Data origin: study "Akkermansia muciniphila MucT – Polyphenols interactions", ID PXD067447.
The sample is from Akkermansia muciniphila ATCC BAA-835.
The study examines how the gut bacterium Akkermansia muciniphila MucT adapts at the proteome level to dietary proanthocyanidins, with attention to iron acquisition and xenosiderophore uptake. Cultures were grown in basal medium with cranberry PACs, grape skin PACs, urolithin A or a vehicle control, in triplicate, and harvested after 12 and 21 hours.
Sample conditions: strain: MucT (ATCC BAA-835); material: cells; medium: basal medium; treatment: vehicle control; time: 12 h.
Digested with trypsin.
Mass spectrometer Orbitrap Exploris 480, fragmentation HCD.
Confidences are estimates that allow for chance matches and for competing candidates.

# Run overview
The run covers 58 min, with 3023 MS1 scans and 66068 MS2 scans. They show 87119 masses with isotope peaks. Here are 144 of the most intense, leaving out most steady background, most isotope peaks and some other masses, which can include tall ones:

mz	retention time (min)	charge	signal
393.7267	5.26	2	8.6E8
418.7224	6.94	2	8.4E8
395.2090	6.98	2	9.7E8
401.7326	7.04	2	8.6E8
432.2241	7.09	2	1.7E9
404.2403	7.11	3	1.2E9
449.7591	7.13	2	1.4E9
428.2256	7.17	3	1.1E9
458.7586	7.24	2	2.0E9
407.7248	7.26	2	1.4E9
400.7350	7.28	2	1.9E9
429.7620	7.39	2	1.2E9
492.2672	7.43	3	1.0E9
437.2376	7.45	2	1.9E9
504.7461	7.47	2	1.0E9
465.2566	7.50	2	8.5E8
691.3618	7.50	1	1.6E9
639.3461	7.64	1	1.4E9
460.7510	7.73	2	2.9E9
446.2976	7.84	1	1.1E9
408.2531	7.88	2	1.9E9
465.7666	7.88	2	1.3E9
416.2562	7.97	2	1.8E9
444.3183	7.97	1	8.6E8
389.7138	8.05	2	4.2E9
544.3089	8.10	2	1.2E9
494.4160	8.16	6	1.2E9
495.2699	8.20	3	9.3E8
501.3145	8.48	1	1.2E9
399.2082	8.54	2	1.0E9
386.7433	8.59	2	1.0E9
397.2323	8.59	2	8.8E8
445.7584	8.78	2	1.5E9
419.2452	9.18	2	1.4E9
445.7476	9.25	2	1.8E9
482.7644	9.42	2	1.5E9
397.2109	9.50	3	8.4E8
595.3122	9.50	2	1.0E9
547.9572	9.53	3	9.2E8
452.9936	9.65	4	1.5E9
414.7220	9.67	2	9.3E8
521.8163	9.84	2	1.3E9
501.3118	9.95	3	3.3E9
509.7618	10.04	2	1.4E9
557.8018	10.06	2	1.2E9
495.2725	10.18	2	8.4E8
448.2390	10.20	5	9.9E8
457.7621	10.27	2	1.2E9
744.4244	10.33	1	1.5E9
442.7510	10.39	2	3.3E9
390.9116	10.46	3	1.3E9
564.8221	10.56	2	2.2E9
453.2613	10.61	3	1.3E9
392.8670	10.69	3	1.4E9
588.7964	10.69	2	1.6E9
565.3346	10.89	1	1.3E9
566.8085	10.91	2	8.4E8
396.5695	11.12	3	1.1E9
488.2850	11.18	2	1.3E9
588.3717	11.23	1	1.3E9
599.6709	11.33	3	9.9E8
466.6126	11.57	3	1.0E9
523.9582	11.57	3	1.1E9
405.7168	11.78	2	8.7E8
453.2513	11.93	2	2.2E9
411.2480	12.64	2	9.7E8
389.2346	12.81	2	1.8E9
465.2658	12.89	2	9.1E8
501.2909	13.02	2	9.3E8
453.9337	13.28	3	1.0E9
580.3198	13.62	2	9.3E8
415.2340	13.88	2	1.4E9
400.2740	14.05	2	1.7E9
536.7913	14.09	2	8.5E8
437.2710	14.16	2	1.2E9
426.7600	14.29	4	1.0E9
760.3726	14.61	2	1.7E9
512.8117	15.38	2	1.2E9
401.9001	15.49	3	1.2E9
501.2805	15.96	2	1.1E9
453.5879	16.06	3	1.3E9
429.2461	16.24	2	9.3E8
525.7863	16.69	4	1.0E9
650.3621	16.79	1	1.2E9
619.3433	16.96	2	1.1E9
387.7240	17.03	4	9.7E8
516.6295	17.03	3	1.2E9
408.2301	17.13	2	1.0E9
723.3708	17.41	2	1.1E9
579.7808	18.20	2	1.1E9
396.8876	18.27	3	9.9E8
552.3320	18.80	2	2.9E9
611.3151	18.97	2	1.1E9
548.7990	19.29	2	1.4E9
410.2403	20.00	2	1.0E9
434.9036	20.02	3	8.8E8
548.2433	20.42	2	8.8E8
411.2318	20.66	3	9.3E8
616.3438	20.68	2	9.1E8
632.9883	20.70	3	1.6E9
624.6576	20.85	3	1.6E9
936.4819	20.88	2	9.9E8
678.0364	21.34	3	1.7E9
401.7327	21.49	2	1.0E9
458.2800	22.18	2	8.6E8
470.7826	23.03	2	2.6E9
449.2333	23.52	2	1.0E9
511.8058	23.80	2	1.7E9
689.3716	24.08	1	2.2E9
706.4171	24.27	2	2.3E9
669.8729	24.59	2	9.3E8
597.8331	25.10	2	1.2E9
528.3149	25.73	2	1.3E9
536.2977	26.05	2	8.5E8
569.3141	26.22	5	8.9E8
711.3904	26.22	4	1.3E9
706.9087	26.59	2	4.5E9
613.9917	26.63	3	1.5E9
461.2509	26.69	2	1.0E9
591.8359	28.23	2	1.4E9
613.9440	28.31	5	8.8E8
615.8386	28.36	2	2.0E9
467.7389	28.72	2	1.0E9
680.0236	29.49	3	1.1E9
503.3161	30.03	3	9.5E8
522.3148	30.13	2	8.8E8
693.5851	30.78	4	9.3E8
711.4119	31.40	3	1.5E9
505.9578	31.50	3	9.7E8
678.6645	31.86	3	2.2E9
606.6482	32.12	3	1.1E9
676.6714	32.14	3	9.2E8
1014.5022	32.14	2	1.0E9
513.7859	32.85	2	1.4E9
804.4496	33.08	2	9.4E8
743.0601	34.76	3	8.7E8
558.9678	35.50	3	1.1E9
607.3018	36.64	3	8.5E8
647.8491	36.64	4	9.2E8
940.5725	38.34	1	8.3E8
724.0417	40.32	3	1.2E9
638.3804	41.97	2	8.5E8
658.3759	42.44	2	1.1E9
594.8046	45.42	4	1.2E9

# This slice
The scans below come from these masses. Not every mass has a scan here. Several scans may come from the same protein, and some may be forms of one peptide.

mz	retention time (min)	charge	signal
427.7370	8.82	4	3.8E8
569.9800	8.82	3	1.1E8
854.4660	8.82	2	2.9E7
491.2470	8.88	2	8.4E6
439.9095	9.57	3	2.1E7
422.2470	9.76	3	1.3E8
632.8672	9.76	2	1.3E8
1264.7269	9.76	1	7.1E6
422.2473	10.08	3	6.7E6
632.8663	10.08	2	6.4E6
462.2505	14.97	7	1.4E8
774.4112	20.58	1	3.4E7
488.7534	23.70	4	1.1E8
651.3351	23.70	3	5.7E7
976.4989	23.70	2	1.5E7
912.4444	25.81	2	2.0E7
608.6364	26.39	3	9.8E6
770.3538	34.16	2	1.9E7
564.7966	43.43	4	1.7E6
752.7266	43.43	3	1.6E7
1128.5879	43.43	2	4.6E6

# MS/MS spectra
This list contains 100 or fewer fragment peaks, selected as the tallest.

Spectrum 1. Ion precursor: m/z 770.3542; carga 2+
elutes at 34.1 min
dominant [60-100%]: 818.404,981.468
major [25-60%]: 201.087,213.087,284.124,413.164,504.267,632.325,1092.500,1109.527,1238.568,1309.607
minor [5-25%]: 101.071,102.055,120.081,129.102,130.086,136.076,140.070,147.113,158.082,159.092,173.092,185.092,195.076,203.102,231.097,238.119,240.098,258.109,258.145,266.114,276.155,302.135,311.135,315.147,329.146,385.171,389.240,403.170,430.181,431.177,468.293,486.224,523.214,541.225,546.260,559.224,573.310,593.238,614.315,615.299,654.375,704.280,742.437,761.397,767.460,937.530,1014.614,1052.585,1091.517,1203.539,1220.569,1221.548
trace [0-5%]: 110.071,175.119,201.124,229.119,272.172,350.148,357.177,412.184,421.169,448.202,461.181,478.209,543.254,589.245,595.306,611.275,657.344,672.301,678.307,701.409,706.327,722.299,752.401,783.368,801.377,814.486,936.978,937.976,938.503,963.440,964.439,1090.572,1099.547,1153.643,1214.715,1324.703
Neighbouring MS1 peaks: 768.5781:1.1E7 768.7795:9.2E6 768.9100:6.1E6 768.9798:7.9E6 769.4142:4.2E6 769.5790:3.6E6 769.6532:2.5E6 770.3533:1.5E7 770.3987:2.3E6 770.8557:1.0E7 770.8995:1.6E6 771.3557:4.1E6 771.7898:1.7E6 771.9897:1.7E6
Peak annotations:
| m/z | ion |
|---|---|
| 147.113 | y1+ |
| 276.155 | y2+ |
| 389.240 | y3+ |
| 504.267 | y4+ |
| 632.325 | y5+ |
| 818.404 | y6+ |
| 981.468 | y7+ |
| 1109.527 | y8+ |
| 1238.568 | y9+ |
| 1309.607 | y10+ |
| 231.097 | b2+ |
| 302.135 | b3+ |
| 431.177 | b4+ |
| 722.299 | b6+ |
| 129.102 | y1-H2O+ |
| 130.086 | y1-NH3+ |
| 258.145 | y2-H2O+ |
| 614.315 | y5-H2O+ |
| 615.299 | y5-NH3+ |
| 801.377 | y6-NH3+ |
| 964.439 | y7-NH3+ |
| 1091.517 | y8-H2O+ |
| 1092.500 | y8-NH3+ |
| 546.260 | y8-H2O++ |
| 1220.569 | y9-H2O+ |
| 1221.548 | y9-NH3+ |
| 611.275 | y9-NH3++ |
| 213.087 | b2-H2O+ |
| 284.124 | b3-H2O+ |
| 413.164 | b4-H2O+ |
| 541.225 | b5-H2O+ |
| 102.055 | a1+ |
| 203.102 | a2+ |
| 173.092 | internal TA |
| 201.087 | internal AE |
| 201.124 | internal DL-CO |
| 229.119 | internal DL |
| 240.098 | internal EQ-H2O |
| 258.109 | internal EQ |
| 311.135 | internal AEQ-H2O |
| 315.147 | internal WQ |
| 329.146 | internal AEQ |
| 350.148 | internal YW |
| 357.177 | internal QDL |
| 421.169 | internal EQY |
| 478.209 | internal QYW |
| 543.254 | internal WQDL |
| 593.238 | internal YWQD |
| 101.071 | Q immonium |
| 136.076 | Y immonium |
| 159.092 | W immonium |
Shortlist:
- ETAEQYWQDLEK (99%)
Source protein: Uncharacterized protein (Amuc_1426, B2UKX5)

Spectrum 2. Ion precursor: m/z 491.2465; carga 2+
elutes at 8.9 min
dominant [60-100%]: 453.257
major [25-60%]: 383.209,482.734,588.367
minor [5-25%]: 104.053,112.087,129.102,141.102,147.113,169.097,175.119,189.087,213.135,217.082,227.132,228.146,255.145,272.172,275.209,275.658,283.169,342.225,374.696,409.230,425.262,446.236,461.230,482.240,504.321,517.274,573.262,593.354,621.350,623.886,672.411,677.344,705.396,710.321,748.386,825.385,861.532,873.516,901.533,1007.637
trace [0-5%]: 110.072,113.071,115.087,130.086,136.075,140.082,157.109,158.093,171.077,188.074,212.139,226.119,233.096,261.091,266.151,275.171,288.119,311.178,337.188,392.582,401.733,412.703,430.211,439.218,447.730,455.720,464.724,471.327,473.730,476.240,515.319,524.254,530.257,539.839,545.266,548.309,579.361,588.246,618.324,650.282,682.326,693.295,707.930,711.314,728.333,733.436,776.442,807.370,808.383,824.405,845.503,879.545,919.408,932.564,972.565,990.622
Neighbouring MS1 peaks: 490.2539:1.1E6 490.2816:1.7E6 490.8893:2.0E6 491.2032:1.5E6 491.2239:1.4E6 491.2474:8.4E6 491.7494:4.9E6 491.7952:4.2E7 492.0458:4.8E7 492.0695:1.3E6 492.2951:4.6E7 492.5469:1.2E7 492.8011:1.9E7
Peak annotations:
| m/z | ion |
|---|---|
| 175.119 | y1+ |
| 272.172 | y2+ |
| 409.230 | y3+ |
| 283.169 | y4++ |
| 383.209 | y6++ |
| 447.730 | y7++ |
| 217.082 | b2+ |
| 288.119 | b3+ |
| 573.262 | b5+ |
| 710.321 | b6+ |
| 807.370 | b7+ |
| 157.109 | y1-H2O+ |
| 158.093 | y1-NH3+ |
| 255.145 | y2-NH3+ |
| 548.309 | y4-NH3+ |
| 677.344 | y5-NH3+ |
| 748.386 | y6-NH3+ |
| 374.696 | y6-NH3++ |
| 439.218 | y7-NH3++ |
| 693.295 | b6-NH3+ |
| 189.087 | a2+ |
| 545.266 | a5+ |
| 682.326 | a6+ |
| 482.240 | precursor-H2O++ |
| 482.734 | precursor-NH3++ |
| 110.072 | H immonium |
| 112.087 | R-NH3 immonium |
Shortlist:
- SEAERHPR (99%)
Source protein: Uncharacterized protein (Amuc_1426, B2UKX5)

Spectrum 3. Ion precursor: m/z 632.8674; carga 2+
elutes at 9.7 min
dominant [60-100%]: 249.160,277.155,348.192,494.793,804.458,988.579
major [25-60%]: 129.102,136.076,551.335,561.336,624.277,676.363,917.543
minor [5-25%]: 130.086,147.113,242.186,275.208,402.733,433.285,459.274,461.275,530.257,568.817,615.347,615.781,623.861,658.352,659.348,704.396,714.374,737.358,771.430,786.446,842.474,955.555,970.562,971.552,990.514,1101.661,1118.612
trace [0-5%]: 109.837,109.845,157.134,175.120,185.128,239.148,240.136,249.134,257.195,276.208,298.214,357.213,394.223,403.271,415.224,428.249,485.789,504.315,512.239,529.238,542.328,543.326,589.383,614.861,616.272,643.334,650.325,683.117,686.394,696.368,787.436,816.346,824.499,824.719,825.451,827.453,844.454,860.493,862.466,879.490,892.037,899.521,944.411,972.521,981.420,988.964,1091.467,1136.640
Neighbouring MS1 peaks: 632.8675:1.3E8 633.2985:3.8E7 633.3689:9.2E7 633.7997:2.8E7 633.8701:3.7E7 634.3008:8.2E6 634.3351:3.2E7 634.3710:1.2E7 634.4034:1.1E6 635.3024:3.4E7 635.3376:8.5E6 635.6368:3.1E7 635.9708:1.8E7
Peak annotations:
| m/z | ion |
|---|---|
| 147.113 | y1+ |
| 275.208 | y2+ |
| 403.271 | y3+ |
| 504.315 | y4+ |
| 561.336 | y5+ |
| 676.363 | y6+ |
| 804.458 | y7+ |
| 402.733 | y7++ |
| 917.543 | y8+ |
| 459.274 | y8++ |
| 988.579 | y9+ |
| 494.793 | y9++ |
| 1101.661 | y10+ |
| 551.335 | y10++ |
| 277.155 | b2+ |
| 348.192 | b3+ |
| 461.275 | b4+ |
| 704.396 | b6+ |
| 862.466 | b8+ |
| 1118.612 | b10+ |
| 129.102 | y1-H2O+ |
| 130.086 | y1-NH3+ |
| 257.195 | y2-H2O+ |
| 543.326 | y5-H2O+ |
| 658.352 | y6-H2O+ |
| 786.446 | y7-H2O+ |
| 787.436 | y7-NH3+ |
| 394.223 | y7-NH3++ |
| 970.562 | y9-H2O+ |
| 971.552 | y9-NH3+ |
| 485.789 | y9-H2O++ |
| 542.328 | y10-H2O++ |
| 686.394 | b6-H2O+ |
| 844.454 | b8-H2O+ |
| 972.521 | b9-H2O+ |
| 249.160 | a2+ |
| 623.861 | precursor-H2O++ |
| 157.134 | internal LA-CO |
| 185.128 | internal LA |
| 242.186 | internal LK |
| 298.214 | internal LAL |
| 357.213 | internal LKD |
| 428.249 | internal ALKD |
| 136.076 | Y immonium |
Shortlist:
- YLALKDGTQKK (99%)
Source protein: Uncharacterized protein (Amuc_1426, B2UKX5)
Apparently also in the isolation window: QREDSAEQFR/2 at m/z 633.30, with y1+ 175.120, b4+ 529.238, b5+ 616.272, y5+ 650.325, y6+ 737.358, b7+ 816.346, b8+ 944.411, y8+ 981.420

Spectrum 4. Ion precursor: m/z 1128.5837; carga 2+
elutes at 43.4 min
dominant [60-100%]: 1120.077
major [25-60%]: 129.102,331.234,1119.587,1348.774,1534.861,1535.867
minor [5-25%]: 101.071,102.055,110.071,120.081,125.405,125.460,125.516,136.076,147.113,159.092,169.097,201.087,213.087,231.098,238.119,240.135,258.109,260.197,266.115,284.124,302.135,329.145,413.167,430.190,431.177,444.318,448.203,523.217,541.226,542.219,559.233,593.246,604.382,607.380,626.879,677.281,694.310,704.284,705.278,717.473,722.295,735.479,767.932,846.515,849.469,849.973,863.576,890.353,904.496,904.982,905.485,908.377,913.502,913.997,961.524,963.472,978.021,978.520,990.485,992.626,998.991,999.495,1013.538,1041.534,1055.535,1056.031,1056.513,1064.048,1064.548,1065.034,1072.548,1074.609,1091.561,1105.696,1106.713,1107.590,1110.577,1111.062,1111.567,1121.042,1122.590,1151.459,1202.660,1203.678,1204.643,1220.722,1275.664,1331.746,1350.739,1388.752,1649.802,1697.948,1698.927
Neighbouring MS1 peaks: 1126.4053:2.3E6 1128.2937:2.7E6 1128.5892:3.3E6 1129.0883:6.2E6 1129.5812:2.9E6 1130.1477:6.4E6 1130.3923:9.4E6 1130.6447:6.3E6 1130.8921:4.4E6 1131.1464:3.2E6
Compared with scan 1, the neutral mass is about 716.46 Da heavier. Shared peaks include scan 1's b2+, b3+, b4+, b6+ and y1+. Moved by the same mass: scan 1's y2+ to 992.626 (y8+ here), y3+ to 1105.696 (y9+ here), y4+ to 1220.722 (y10+ here), y5+ to 1348.774 (y11+ here), y6+ to 1534.861 (y12+ here).
Peak annotations:
| m/z | ion |
|---|---|
| 147.113 | y1+ |
| 260.197 | y2+ |
| 331.234 | y3+ |
| 444.318 | y4+ |
| 607.380 | y5+ |
| 735.479 | y6+ |
| 863.576 | y7+ |
| 992.626 | y8+ |
| 1105.696 | y9+ |
| 1220.722 | y10+ |
| 1348.774 | y11+ |
| 1534.861 | y12+ |
| 767.932 | y12++ |
| 1697.948 | y13+ |
| 849.469 | y13++ |
| 913.502 | y14++ |
| 978.021 | y15++ |
| 1013.538 | y16++ |
| 1064.048 | y17++ |
| 231.098 | b2+ |
| 302.135 | b3+ |
| 431.177 | b4+ |
| 559.233 | b5+ |
| 722.295 | b6+ |
| 908.377 | b7+ |
| 1151.459 | b9+ |
| 1649.802 | b13+ |
| 963.472 | b15++ |
| 998.991 | b16++ |
| 1055.535 | b17++ |
| 129.102 | y1-H2O+ |
| 1203.678 | y10-NH3+ |
| 1331.746 | y11-NH3+ |
| 904.496 | y14-H2O++ |
| 904.982 | y14-NH3++ |
| 213.087 | b2-H2O+ |
| 284.124 | b3-H2O+ |
| 413.167 | b4-H2O+ |
| 541.226 | b5-H2O+ |
| 542.219 | b5-NH3+ |
| 704.284 | b6-H2O+ |
| 705.278 | b6-NH3+ |
| 890.353 | b7-H2O+ |
| 990.485 | b16-NH3++ |
| 102.055 | a1+ |
| 1119.587 | precursor-H2O++ |
| 1120.077 | precursor-NH3++ |
| 201.087 | internal AE |
| 258.109 | internal EQ |
| 329.145 | internal AEQ |
| 101.071 | Q immonium |
| 136.076 | Y immonium |
| 159.092 | W immonium |
| 849.973 | y13++ M+1 |
| 905.485 | y14-NH3++ M+1 |
| 913.997 | y14++ M+1 |
| 978.520 | y15++ M+1 |
| 999.495 | b16++ M+1 |
| 1056.031 | b17++ M+1 |
| 1535.867 | y12+ M+1 |
Shortlist:
- ETAEQYWQDLEKKYLALK (99%)
Source protein: Uncharacterized protein (Amuc_1426, B2UKX5)

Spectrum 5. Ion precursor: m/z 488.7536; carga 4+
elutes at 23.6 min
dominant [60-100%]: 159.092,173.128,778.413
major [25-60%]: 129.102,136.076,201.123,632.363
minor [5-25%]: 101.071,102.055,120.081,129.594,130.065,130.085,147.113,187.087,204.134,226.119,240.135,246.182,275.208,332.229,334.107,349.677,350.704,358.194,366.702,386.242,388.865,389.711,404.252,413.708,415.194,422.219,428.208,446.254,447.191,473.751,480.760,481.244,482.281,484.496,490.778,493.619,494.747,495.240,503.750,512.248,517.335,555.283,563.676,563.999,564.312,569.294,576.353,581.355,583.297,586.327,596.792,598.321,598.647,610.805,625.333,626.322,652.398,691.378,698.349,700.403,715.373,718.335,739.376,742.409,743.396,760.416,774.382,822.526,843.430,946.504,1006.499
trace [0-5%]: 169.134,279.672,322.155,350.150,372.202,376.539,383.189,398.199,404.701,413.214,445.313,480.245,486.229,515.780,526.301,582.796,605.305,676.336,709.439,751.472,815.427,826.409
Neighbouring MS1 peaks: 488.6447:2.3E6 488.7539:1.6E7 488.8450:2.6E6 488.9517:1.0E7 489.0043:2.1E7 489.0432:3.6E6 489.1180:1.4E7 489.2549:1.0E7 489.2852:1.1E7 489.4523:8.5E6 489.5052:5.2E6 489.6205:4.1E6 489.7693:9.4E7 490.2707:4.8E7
Peak annotations:
| m/z | ion |
|---|---|
| 147.113 | y1+ |
| 275.208 | y2+ |
| 404.252 | y3+ |
| 517.335 | y4+ |
| 632.363 | y5+ |
| 760.416 | y6+ |
| 946.504 | y7+ |
| 473.751 | y7++ |
| 555.283 | y8++ |
| 413.214 | y9+++ |
| 586.327 | b5+ |
| 715.373 | b6+ |
| 358.194 | b6++ |
| 843.430 | b7+ |
| 422.219 | b7++ |
| 1006.499 | b8+ |
| 503.750 | b8++ |
| 596.792 | b9++ |
| 398.199 | b9+++ |
| 718.335 | b11++ |
| 129.102 | y1-H2O+ |
| 130.085 | y1-NH3+ |
| 129.594 | y2-NH3++ |
| 386.242 | y3-H2O+ |
| 742.409 | y6-H2O+ |
| 743.396 | y6-NH3+ |
| 372.202 | y6-NH3++ |
| 610.805 | y9-NH3++ |
| 698.349 | b6-NH3+ |
| 349.677 | b6-NH3++ |
| 826.409 | b7-NH3+ |
| 413.708 | b7-NH3++ |
| 494.747 | b8-H2O++ |
| 495.240 | b8-NH3++ |
| 484.496 | precursor-NH3++++ |
| 101.071 | Q immonium |
| 102.055 | E immonium |
| 136.076 | Y immonium |
| 159.092 | W immonium |
Shortlist:
- KRETAEQYWQDLEKK (99%)
Source protein: Uncharacterized protein (Amuc_1426, B2UKX5)

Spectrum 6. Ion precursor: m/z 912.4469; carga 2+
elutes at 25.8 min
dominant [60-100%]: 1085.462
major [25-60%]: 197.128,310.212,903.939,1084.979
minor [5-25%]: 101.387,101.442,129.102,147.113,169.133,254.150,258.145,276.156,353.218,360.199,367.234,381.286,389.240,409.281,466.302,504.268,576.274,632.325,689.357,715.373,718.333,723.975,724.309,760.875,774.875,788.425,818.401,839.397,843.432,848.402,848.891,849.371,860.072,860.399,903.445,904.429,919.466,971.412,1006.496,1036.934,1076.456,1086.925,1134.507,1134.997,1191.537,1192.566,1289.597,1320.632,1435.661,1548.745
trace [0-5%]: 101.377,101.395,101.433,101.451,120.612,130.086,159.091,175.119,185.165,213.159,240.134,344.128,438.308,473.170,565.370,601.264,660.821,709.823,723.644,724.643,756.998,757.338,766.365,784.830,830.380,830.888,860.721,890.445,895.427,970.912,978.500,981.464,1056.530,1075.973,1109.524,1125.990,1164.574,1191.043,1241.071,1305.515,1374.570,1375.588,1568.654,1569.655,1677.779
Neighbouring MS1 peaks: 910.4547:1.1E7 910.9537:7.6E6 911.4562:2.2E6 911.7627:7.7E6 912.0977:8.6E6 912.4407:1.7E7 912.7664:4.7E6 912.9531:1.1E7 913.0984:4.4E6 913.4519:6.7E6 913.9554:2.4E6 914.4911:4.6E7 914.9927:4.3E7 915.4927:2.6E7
Relative to scan 5, this peptide measures about 128.11 Da lighter. Shared peaks include scan 5's b6+, b7+, b8+, b11++ and y1+. Moved by the same mass: scan 5's y4+ to 389.240 (y3+ here), y5+ to 504.268 (y4+ here), y6+ to 632.325 (y5+ here), y7+ to 818.401 (y6+ here).
Peak annotations:
| m/z | ion |
|---|---|
| 147.113 | y1+ |
| 276.156 | y2+ |
| 389.240 | y3+ |
| 504.268 | y4+ |
| 632.325 | y5+ |
| 818.401 | y6+ |
| 981.464 | y7+ |
| 1109.524 | y8+ |
| 848.402 | y13++ |
| 715.373 | b6+ |
| 843.432 | b7+ |
| 1006.496 | b8+ |
| 1192.566 | b9+ |
| 1320.632 | b10+ |
| 660.821 | b10++ |
| 1435.661 | b11+ |
| 718.333 | b11++ |
| 1548.745 | b12+ |
| 774.875 | b12++ |
| 1677.779 | b13+ |
| 839.397 | b13++ |
| 129.102 | y1-H2O+ |
| 130.086 | y1-NH3+ |
| 258.145 | y2-H2O+ |
| 709.823 | b11-NH3++ |
| 766.365 | b12-NH3++ |
| 830.888 | b13-NH3++ |
| 978.500 | a8+ |
| 1164.574 | a9+ |
| 903.445 | precursor-H2O++ |
| 903.939 | precursor-NH3++ |
| 159.091 | W immonium |
Shortlist:
- KRETAEQYWQDLEK (85%)
Source protein: Uncharacterized protein (Amuc_1426, B2UKX5)

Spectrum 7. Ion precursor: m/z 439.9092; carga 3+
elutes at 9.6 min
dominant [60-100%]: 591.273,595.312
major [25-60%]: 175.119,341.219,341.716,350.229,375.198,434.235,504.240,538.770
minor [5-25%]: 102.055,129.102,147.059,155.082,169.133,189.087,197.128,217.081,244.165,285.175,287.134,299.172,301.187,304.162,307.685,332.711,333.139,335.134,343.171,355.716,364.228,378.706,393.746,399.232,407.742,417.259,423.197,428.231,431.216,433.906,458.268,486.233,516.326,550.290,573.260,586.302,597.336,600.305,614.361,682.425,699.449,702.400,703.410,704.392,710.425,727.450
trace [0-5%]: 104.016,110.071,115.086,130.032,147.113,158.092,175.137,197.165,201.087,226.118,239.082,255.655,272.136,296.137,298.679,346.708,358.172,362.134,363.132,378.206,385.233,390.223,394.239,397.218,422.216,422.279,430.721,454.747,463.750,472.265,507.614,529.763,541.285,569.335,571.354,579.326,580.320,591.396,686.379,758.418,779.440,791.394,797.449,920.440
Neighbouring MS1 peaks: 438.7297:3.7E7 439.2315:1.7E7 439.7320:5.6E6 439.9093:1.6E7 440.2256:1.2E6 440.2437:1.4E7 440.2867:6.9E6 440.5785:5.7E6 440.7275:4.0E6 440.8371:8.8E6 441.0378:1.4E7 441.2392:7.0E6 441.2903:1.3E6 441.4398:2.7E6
Peak annotations:
| m/z | ion |
|---|---|
| 175.119 | y1+ |
| 304.162 | y2+ |
| 375.198 | y3+ |
| 504.240 | y4+ |
| 591.273 | y5+ |
| 296.137 | y5++ |
| 791.394 | y7+ |
| 920.440 | y8+ |
| 538.770 | y9++ |
| 595.312 | y10++ |
| 614.361 | b5+ |
| 307.685 | b5++ |
| 727.450 | b6+ |
| 364.228 | b6++ |
| 407.742 | b7++ |
| 472.265 | b8++ |
| 158.092 | y1-NH3+ |
| 287.134 | y2-NH3+ |
| 358.172 | y3-NH3+ |
| 486.233 | y4-H2O+ |
| 573.260 | y5-H2O+ |
| 529.763 | y9-H2O++ |
| 586.302 | y10-H2O++ |
| 255.655 | b4-NH3++ |
| 597.336 | b5-NH3+ |
| 298.679 | b5-H2O++ |
| 299.172 | b5-NH3++ |
| 710.425 | b6-NH3+ |
| 355.716 | b6-NH3++ |
| 797.449 | b7-NH3+ |
| 399.232 | b7-NH3++ |
| 463.750 | b8-NH3++ |
| 699.449 | a6+ |
| 433.906 | precursor-H2O+++ |
| 434.235 | precursor-NH3+++ |
| 189.087 | internal ES-CO |
| 201.087 | internal EA |
| 217.081 | internal ES |
| 102.055 | E immonium |
Shortlist:
- KIRESLSEAER (99%)
Source protein: Uncharacterized protein (Amuc_1426, B2UKX5)

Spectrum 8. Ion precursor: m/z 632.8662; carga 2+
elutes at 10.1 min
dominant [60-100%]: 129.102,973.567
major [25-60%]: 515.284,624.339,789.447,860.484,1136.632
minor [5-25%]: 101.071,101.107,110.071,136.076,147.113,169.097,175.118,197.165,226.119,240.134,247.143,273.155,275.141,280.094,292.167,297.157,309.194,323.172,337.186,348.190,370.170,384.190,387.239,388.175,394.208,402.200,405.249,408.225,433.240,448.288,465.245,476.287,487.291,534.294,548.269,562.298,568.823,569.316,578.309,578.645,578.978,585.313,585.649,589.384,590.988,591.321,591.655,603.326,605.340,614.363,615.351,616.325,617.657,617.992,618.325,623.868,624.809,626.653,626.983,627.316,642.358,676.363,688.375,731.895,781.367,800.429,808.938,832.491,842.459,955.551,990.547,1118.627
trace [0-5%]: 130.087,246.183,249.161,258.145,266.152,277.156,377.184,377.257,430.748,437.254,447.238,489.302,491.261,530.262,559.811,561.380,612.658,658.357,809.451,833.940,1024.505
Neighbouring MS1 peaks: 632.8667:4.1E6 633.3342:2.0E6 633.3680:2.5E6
Peak annotations:
| m/z | ion |
|---|---|
| 147.113 | y1+ |
| 433.240 | y4+ |
| 548.269 | y5+ |
| 676.363 | y6+ |
| 789.447 | y7+ |
| 860.484 | y8+ |
| 430.748 | y8++ |
| 973.567 | y9+ |
| 487.291 | y9++ |
| 1136.632 | y10+ |
| 568.823 | y10++ |
| 292.167 | b2+ |
| 405.249 | b3+ |
| 476.287 | b4+ |
| 832.491 | b7+ |
| 1118.627 | b10+ |
| 559.811 | b10++ |
| 129.102 | y1-H2O+ |
| 130.087 | y1-NH3+ |
| 258.145 | y2-NH3+ |
| 530.262 | y5-H2O+ |
| 658.357 | y6-H2O+ |
| 955.551 | y9-H2O+ |
| 275.141 | b2-NH3+ |
| 387.239 | b3-H2O+ |
| 101.107 | a1+ |
| 377.257 | a3+ |
| 448.288 | a4+ |
| 623.868 | precursor-H2O++ |
| 348.190 | internal YLA |
| 402.200 | internal KDGT |
| 101.071 | Q immonium |
| 136.076 | Y immonium |
Shortlist:
- KYLALKDGTQK (99%)
Source protein: Uncharacterized protein (Amuc_1426, B2UKX5)

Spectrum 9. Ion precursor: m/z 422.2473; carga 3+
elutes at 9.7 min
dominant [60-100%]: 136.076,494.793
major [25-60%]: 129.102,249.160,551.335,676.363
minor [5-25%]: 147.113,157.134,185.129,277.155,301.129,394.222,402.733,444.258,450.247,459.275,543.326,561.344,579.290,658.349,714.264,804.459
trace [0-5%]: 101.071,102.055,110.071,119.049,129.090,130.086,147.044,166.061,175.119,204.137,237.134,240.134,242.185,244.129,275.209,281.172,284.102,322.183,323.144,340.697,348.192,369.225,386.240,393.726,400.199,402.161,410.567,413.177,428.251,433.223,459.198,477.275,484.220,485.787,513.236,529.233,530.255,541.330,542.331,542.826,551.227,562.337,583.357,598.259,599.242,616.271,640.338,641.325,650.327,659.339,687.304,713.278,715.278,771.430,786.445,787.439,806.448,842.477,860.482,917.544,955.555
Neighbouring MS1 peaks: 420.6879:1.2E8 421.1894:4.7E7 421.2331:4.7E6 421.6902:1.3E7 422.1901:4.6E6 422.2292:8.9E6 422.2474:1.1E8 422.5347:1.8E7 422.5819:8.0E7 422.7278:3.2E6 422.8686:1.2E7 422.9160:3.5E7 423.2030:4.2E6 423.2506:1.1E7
Same neutral mass as scan 3, at another charge and at about the same time. Shared peaks include scan 3's y2+, y6+, y7+, y7++, y8+, y8++, y9++ and y10++.
Peak annotations:
| m/z | ion |
|---|---|
| 147.113 | y1+ |
| 275.209 | y2+ |
| 281.172 | y5++ |
| 676.363 | y6+ |
| 804.459 | y7+ |
| 402.733 | y7++ |
| 917.544 | y8+ |
| 459.275 | y8++ |
| 494.793 | y9++ |
| 551.335 | y10++ |
| 277.155 | b2+ |
| 348.192 | b3+ |
| 129.102 | y1-H2O+ |
| 130.086 | y1-NH3+ |
| 386.240 | y3-NH3+ |
| 543.326 | y5-H2O+ |
| 658.349 | y6-H2O+ |
| 659.339 | y6-NH3+ |
| 786.445 | y7-H2O+ |
| 787.439 | y7-NH3+ |
| 393.726 | y7-H2O++ |
| 394.222 | y7-NH3++ |
| 485.787 | y9-H2O++ |
| 542.331 | y10-H2O++ |
| 542.826 | y10-NH3++ |
| 249.160 | a2+ |
| 157.134 | internal LA-CO |
| 185.129 | internal LA |
| 242.185 | internal LK |
| 244.129 | internal KD |
| 402.161 | internal DGTQ |
| 428.251 | internal ALKD |
| 101.071 | Q immonium |
| 136.076 | Y immonium |
Shortlist:
- YLALKDGTQKK (99%)
Source protein: Uncharacterized protein (Amuc_1426, B2UKX5)
Apparently also in the isolation window: QREDSAEQFR/3 at m/z 422.53, with y1+ 175.119, y3+ 450.247, b4+ 529.233, y4+ 579.290, b5+ 616.271, y5+ 650.327, b6+ 687.304

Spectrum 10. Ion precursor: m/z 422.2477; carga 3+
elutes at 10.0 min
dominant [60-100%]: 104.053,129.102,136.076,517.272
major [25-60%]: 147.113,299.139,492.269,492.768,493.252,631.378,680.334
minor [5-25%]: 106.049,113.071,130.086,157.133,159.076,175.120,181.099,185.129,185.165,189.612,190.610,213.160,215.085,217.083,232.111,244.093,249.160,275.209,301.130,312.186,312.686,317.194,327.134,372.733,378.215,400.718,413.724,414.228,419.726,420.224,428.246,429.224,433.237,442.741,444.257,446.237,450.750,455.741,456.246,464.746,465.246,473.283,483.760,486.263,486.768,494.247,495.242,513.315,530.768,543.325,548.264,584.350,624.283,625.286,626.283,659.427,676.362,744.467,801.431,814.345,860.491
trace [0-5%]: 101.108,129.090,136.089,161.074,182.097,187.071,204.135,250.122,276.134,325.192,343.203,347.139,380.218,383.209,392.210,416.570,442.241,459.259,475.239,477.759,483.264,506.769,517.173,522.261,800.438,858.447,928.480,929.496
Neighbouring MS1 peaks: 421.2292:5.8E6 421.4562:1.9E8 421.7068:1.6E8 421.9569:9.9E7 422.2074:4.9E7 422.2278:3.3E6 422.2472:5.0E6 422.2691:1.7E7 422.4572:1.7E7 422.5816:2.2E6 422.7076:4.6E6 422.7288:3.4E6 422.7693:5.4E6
Peak annotations:
| m/z | ion |
|---|---|
| 147.113 | y1+ |
| 275.209 | y2+ |
| 676.362 | y6+ |
| 129.102 | y1-H2O+ |
| 130.086 | y1-NH3+ |
| 543.325 | y5-H2O+ |
| 486.768 | b9-H2O++ |
| 249.160 | a2+ |
| 416.570 | precursor-NH3+++ |
| 101.108 | K immonium |
| 136.076 | Y immonium |
Shortlist:
- YLALKDGTQKK (45%)
- KYLALKDGTQK (15%)
The evidence is split between these peptides.
Source protein: Uncharacterized protein (Amuc_1426, B2UKX5), if the peptide is right
Apparently also in the isolation window: YYAEAAR/2 at m/z 422.20, with y1+ 175.120, y3+ 317.194, b2+ 327.134, y4+ 446.237, y5+ 517.272, y6+ 680.334

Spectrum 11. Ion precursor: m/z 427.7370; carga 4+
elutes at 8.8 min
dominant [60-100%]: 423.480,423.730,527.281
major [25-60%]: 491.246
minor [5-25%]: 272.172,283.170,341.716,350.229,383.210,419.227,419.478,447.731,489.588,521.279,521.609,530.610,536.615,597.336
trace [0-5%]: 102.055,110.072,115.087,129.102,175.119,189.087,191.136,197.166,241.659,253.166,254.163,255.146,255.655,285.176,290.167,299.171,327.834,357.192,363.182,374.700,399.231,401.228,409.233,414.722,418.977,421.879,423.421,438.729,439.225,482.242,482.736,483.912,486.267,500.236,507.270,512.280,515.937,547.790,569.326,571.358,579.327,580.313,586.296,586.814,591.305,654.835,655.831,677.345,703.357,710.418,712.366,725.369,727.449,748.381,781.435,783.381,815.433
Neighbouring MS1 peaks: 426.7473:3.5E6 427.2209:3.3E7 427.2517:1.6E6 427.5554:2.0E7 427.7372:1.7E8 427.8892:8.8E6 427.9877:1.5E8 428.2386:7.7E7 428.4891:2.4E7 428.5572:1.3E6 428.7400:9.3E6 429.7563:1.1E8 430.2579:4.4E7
Against scan 7, this peptide measures about 390.21 Da heavier. Recurring here: that scan's b6+ and y1+. Moved by the same mass, divided by the ion's charge: that scan's y5++ to 491.246 (y8++ here).
Peak annotations:
| m/z | ion |
|---|---|
| 175.119 | y1+ |
| 272.172 | y2+ |
| 409.233 | y3+ |
| 283.170 | y4++ |
| 383.210 | y6++ |
| 447.731 | y7++ |
| 491.246 | y8++ |
| 327.834 | y8+++ |
| 547.790 | y9++ |
| 591.305 | y10++ |
| 655.831 | y11++ |
| 489.588 | y12+++ |
| 527.281 | y13+++ |
| 727.449 | b6+ |
| 254.163 | y2-H2O+ |
| 255.146 | y2-NH3+ |
| 677.345 | y5-NH3+ |
| 748.381 | y6-NH3+ |
| 374.700 | y6-NH3++ |
| 438.729 | y7-H2O++ |
| 482.242 | y8-H2O++ |
| 482.736 | y8-NH3++ |
| 725.369 | y12-NH3++ |
| 191.136 | b3-NH3++ |
| 255.655 | b4-NH3++ |
| 597.336 | b5-NH3+ |
| 299.171 | b5-NH3++ |
| 710.418 | b6-NH3+ |
| 399.231 | b7-NH3++ |
| 423.480 | precursor-NH3++++ |
| 486.267 | internal IRES |
| 102.055 | E immonium |
| 110.072 | H immonium |
| 423.730 | precursor-NH3++++ M+1 |
Shortlist:
- KIRESLSEAERHPR (99%)
Source protein: Uncharacterized protein (Amuc_1426, B2UKX5)

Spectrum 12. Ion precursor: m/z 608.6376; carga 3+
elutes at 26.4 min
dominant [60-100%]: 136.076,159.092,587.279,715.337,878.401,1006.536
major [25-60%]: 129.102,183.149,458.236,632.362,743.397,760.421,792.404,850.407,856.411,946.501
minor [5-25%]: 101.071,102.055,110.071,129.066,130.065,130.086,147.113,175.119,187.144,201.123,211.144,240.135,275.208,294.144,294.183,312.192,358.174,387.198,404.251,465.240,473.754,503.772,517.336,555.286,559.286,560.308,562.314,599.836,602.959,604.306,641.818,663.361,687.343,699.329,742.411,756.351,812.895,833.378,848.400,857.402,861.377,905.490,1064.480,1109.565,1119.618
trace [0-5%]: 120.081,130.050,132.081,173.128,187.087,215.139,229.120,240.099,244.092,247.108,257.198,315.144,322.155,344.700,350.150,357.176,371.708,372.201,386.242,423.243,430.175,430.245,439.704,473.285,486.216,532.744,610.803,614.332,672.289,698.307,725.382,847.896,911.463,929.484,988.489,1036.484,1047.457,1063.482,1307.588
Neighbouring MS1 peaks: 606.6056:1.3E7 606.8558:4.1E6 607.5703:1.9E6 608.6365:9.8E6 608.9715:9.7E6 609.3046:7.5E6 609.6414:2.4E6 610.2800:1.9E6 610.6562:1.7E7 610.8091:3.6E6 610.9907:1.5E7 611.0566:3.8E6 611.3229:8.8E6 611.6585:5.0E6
Compared with scan 5, this peptide measures about 128.09 Da lighter. Shared peaks include that scan's y2+, y3+, y4+, y5+, y6+, y7+, y7++ and y8++. Moved by the same mass, divided by the ion's charge: that scan's b5+ to 458.236 (b4+ here), b6+ to 587.279 (b5+ here), b6++ to 294.144 (b5++ here), b7+ to 715.337 (b6+ here), b7++ to 358.174 (b6++ here).
Peak annotations:
| m/z | ion |
|---|---|
| 147.113 | y1+ |
| 275.208 | y2+ |
| 404.251 | y3+ |
| 517.336 | y4+ |
| 632.362 | y5+ |
| 760.421 | y6+ |
| 946.501 | y7+ |
| 473.754 | y7++ |
| 1109.565 | y8+ |
| 555.286 | y8++ |
| 387.198 | b3+ |
| 458.236 | b4+ |
| 587.279 | b5+ |
| 294.144 | b5++ |
| 715.337 | b6+ |
| 358.174 | b6++ |
| 878.401 | b7+ |
| 439.704 | b7++ |
| 1064.480 | b8+ |
| 532.744 | b8++ |
| 129.102 | y1-H2O+ |
| 130.086 | y1-NH3+ |
| 257.198 | y2-H2O+ |
| 386.242 | y3-H2O+ |
| 742.411 | y6-H2O+ |
| 743.397 | y6-NH3+ |
| 371.708 | y6-H2O++ |
| 372.201 | y6-NH3++ |
| 465.240 | y7-NH3++ |
| 610.803 | y9-NH3++ |
| 698.307 | b6-NH3+ |
| 861.377 | b7-NH3+ |
| 1047.457 | b8-NH3+ |
| 430.245 | a4+ |
| 559.286 | a5+ |
| 687.343 | a6+ |
| 850.407 | a7+ |
| 1036.484 | a8+ |
| 602.959 | precursor-NH3+++ |
| 201.123 | internal DL-CO |
| 229.120 | internal DL |
| 244.092 | internal QD |
| 315.144 | internal WQ |
| 322.155 | internal YW-CO |
| 350.150 | internal YW |
| 357.176 | internal QDL |
| 430.175 | internal WQD |
| 486.216 | internal QDLE |
| 101.071 | Q immonium |
| 102.055 | E immonium |
| 136.076 | Y immonium |
| 159.092 | W immonium |
Shortlist:
- RETAEQYWQDLEKK (99%)
Source protein: Uncharacterized protein (Amuc_1426, B2UKX5)

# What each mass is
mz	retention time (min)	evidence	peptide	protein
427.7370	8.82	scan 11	KIRESLSEAERHPR	Uncharacterized protein (B2UKX5)
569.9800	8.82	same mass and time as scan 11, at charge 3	KIRESLSEAERHPR	Uncharacterized protein (B2UKX5)
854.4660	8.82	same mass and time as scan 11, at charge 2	KIRESLSEAERHPR	Uncharacterized protein (B2UKX5)
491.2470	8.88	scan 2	SEAERHPR	Uncharacterized protein (B2UKX5)
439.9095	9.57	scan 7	KIRESLSEAER	Uncharacterized protein (B2UKX5)
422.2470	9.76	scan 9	YLALKDGTQKK	Uncharacterized protein (B2UKX5)
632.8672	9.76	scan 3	YLALKDGTQKK	Uncharacterized protein (B2UKX5)
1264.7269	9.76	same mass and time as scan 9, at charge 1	YLALKDGTQKK	Uncharacterized protein (B2UKX5)
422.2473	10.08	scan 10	YLALKDGTQKK (only a guess)	Uncharacterized protein (B2UKX5), if the peptide is right
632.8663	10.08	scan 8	KYLALKDGTQK	Uncharacterized protein (B2UKX5)
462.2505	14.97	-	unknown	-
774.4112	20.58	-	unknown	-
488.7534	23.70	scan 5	KRETAEQYWQDLEKK	Uncharacterized protein (B2UKX5)
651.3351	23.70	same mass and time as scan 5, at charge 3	KRETAEQYWQDLEKK	Uncharacterized protein (B2UKX5)
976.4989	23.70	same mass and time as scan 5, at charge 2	KRETAEQYWQDLEKK	Uncharacterized protein (B2UKX5)
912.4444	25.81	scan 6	KRETAEQYWQDLEK	Uncharacterized protein (B2UKX5)
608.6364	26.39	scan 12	RETAEQYWQDLEKK	Uncharacterized protein (B2UKX5)
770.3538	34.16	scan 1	ETAEQYWQDLEK	Uncharacterized protein (B2UKX5)
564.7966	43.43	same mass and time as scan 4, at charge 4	ETAEQYWQDLEKKYLALK	Uncharacterized protein (B2UKX5)
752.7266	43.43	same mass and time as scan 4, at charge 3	ETAEQYWQDLEKKYLALK	Uncharacterized protein (B2UKX5)
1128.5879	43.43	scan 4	ETAEQYWQDLEKKYLALK	Uncharacterized protein (B2UKX5)

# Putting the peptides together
- Scans 1, 2, 3, 4, 5, 6, 7, 8, 9, 11 and 12: 10 peptides of Uncharacterized protein (Amuc_1426, B2UKX5). These scans cover residues 105-118 and 181-206 of its 277 residues. Scan 10 may belong here too.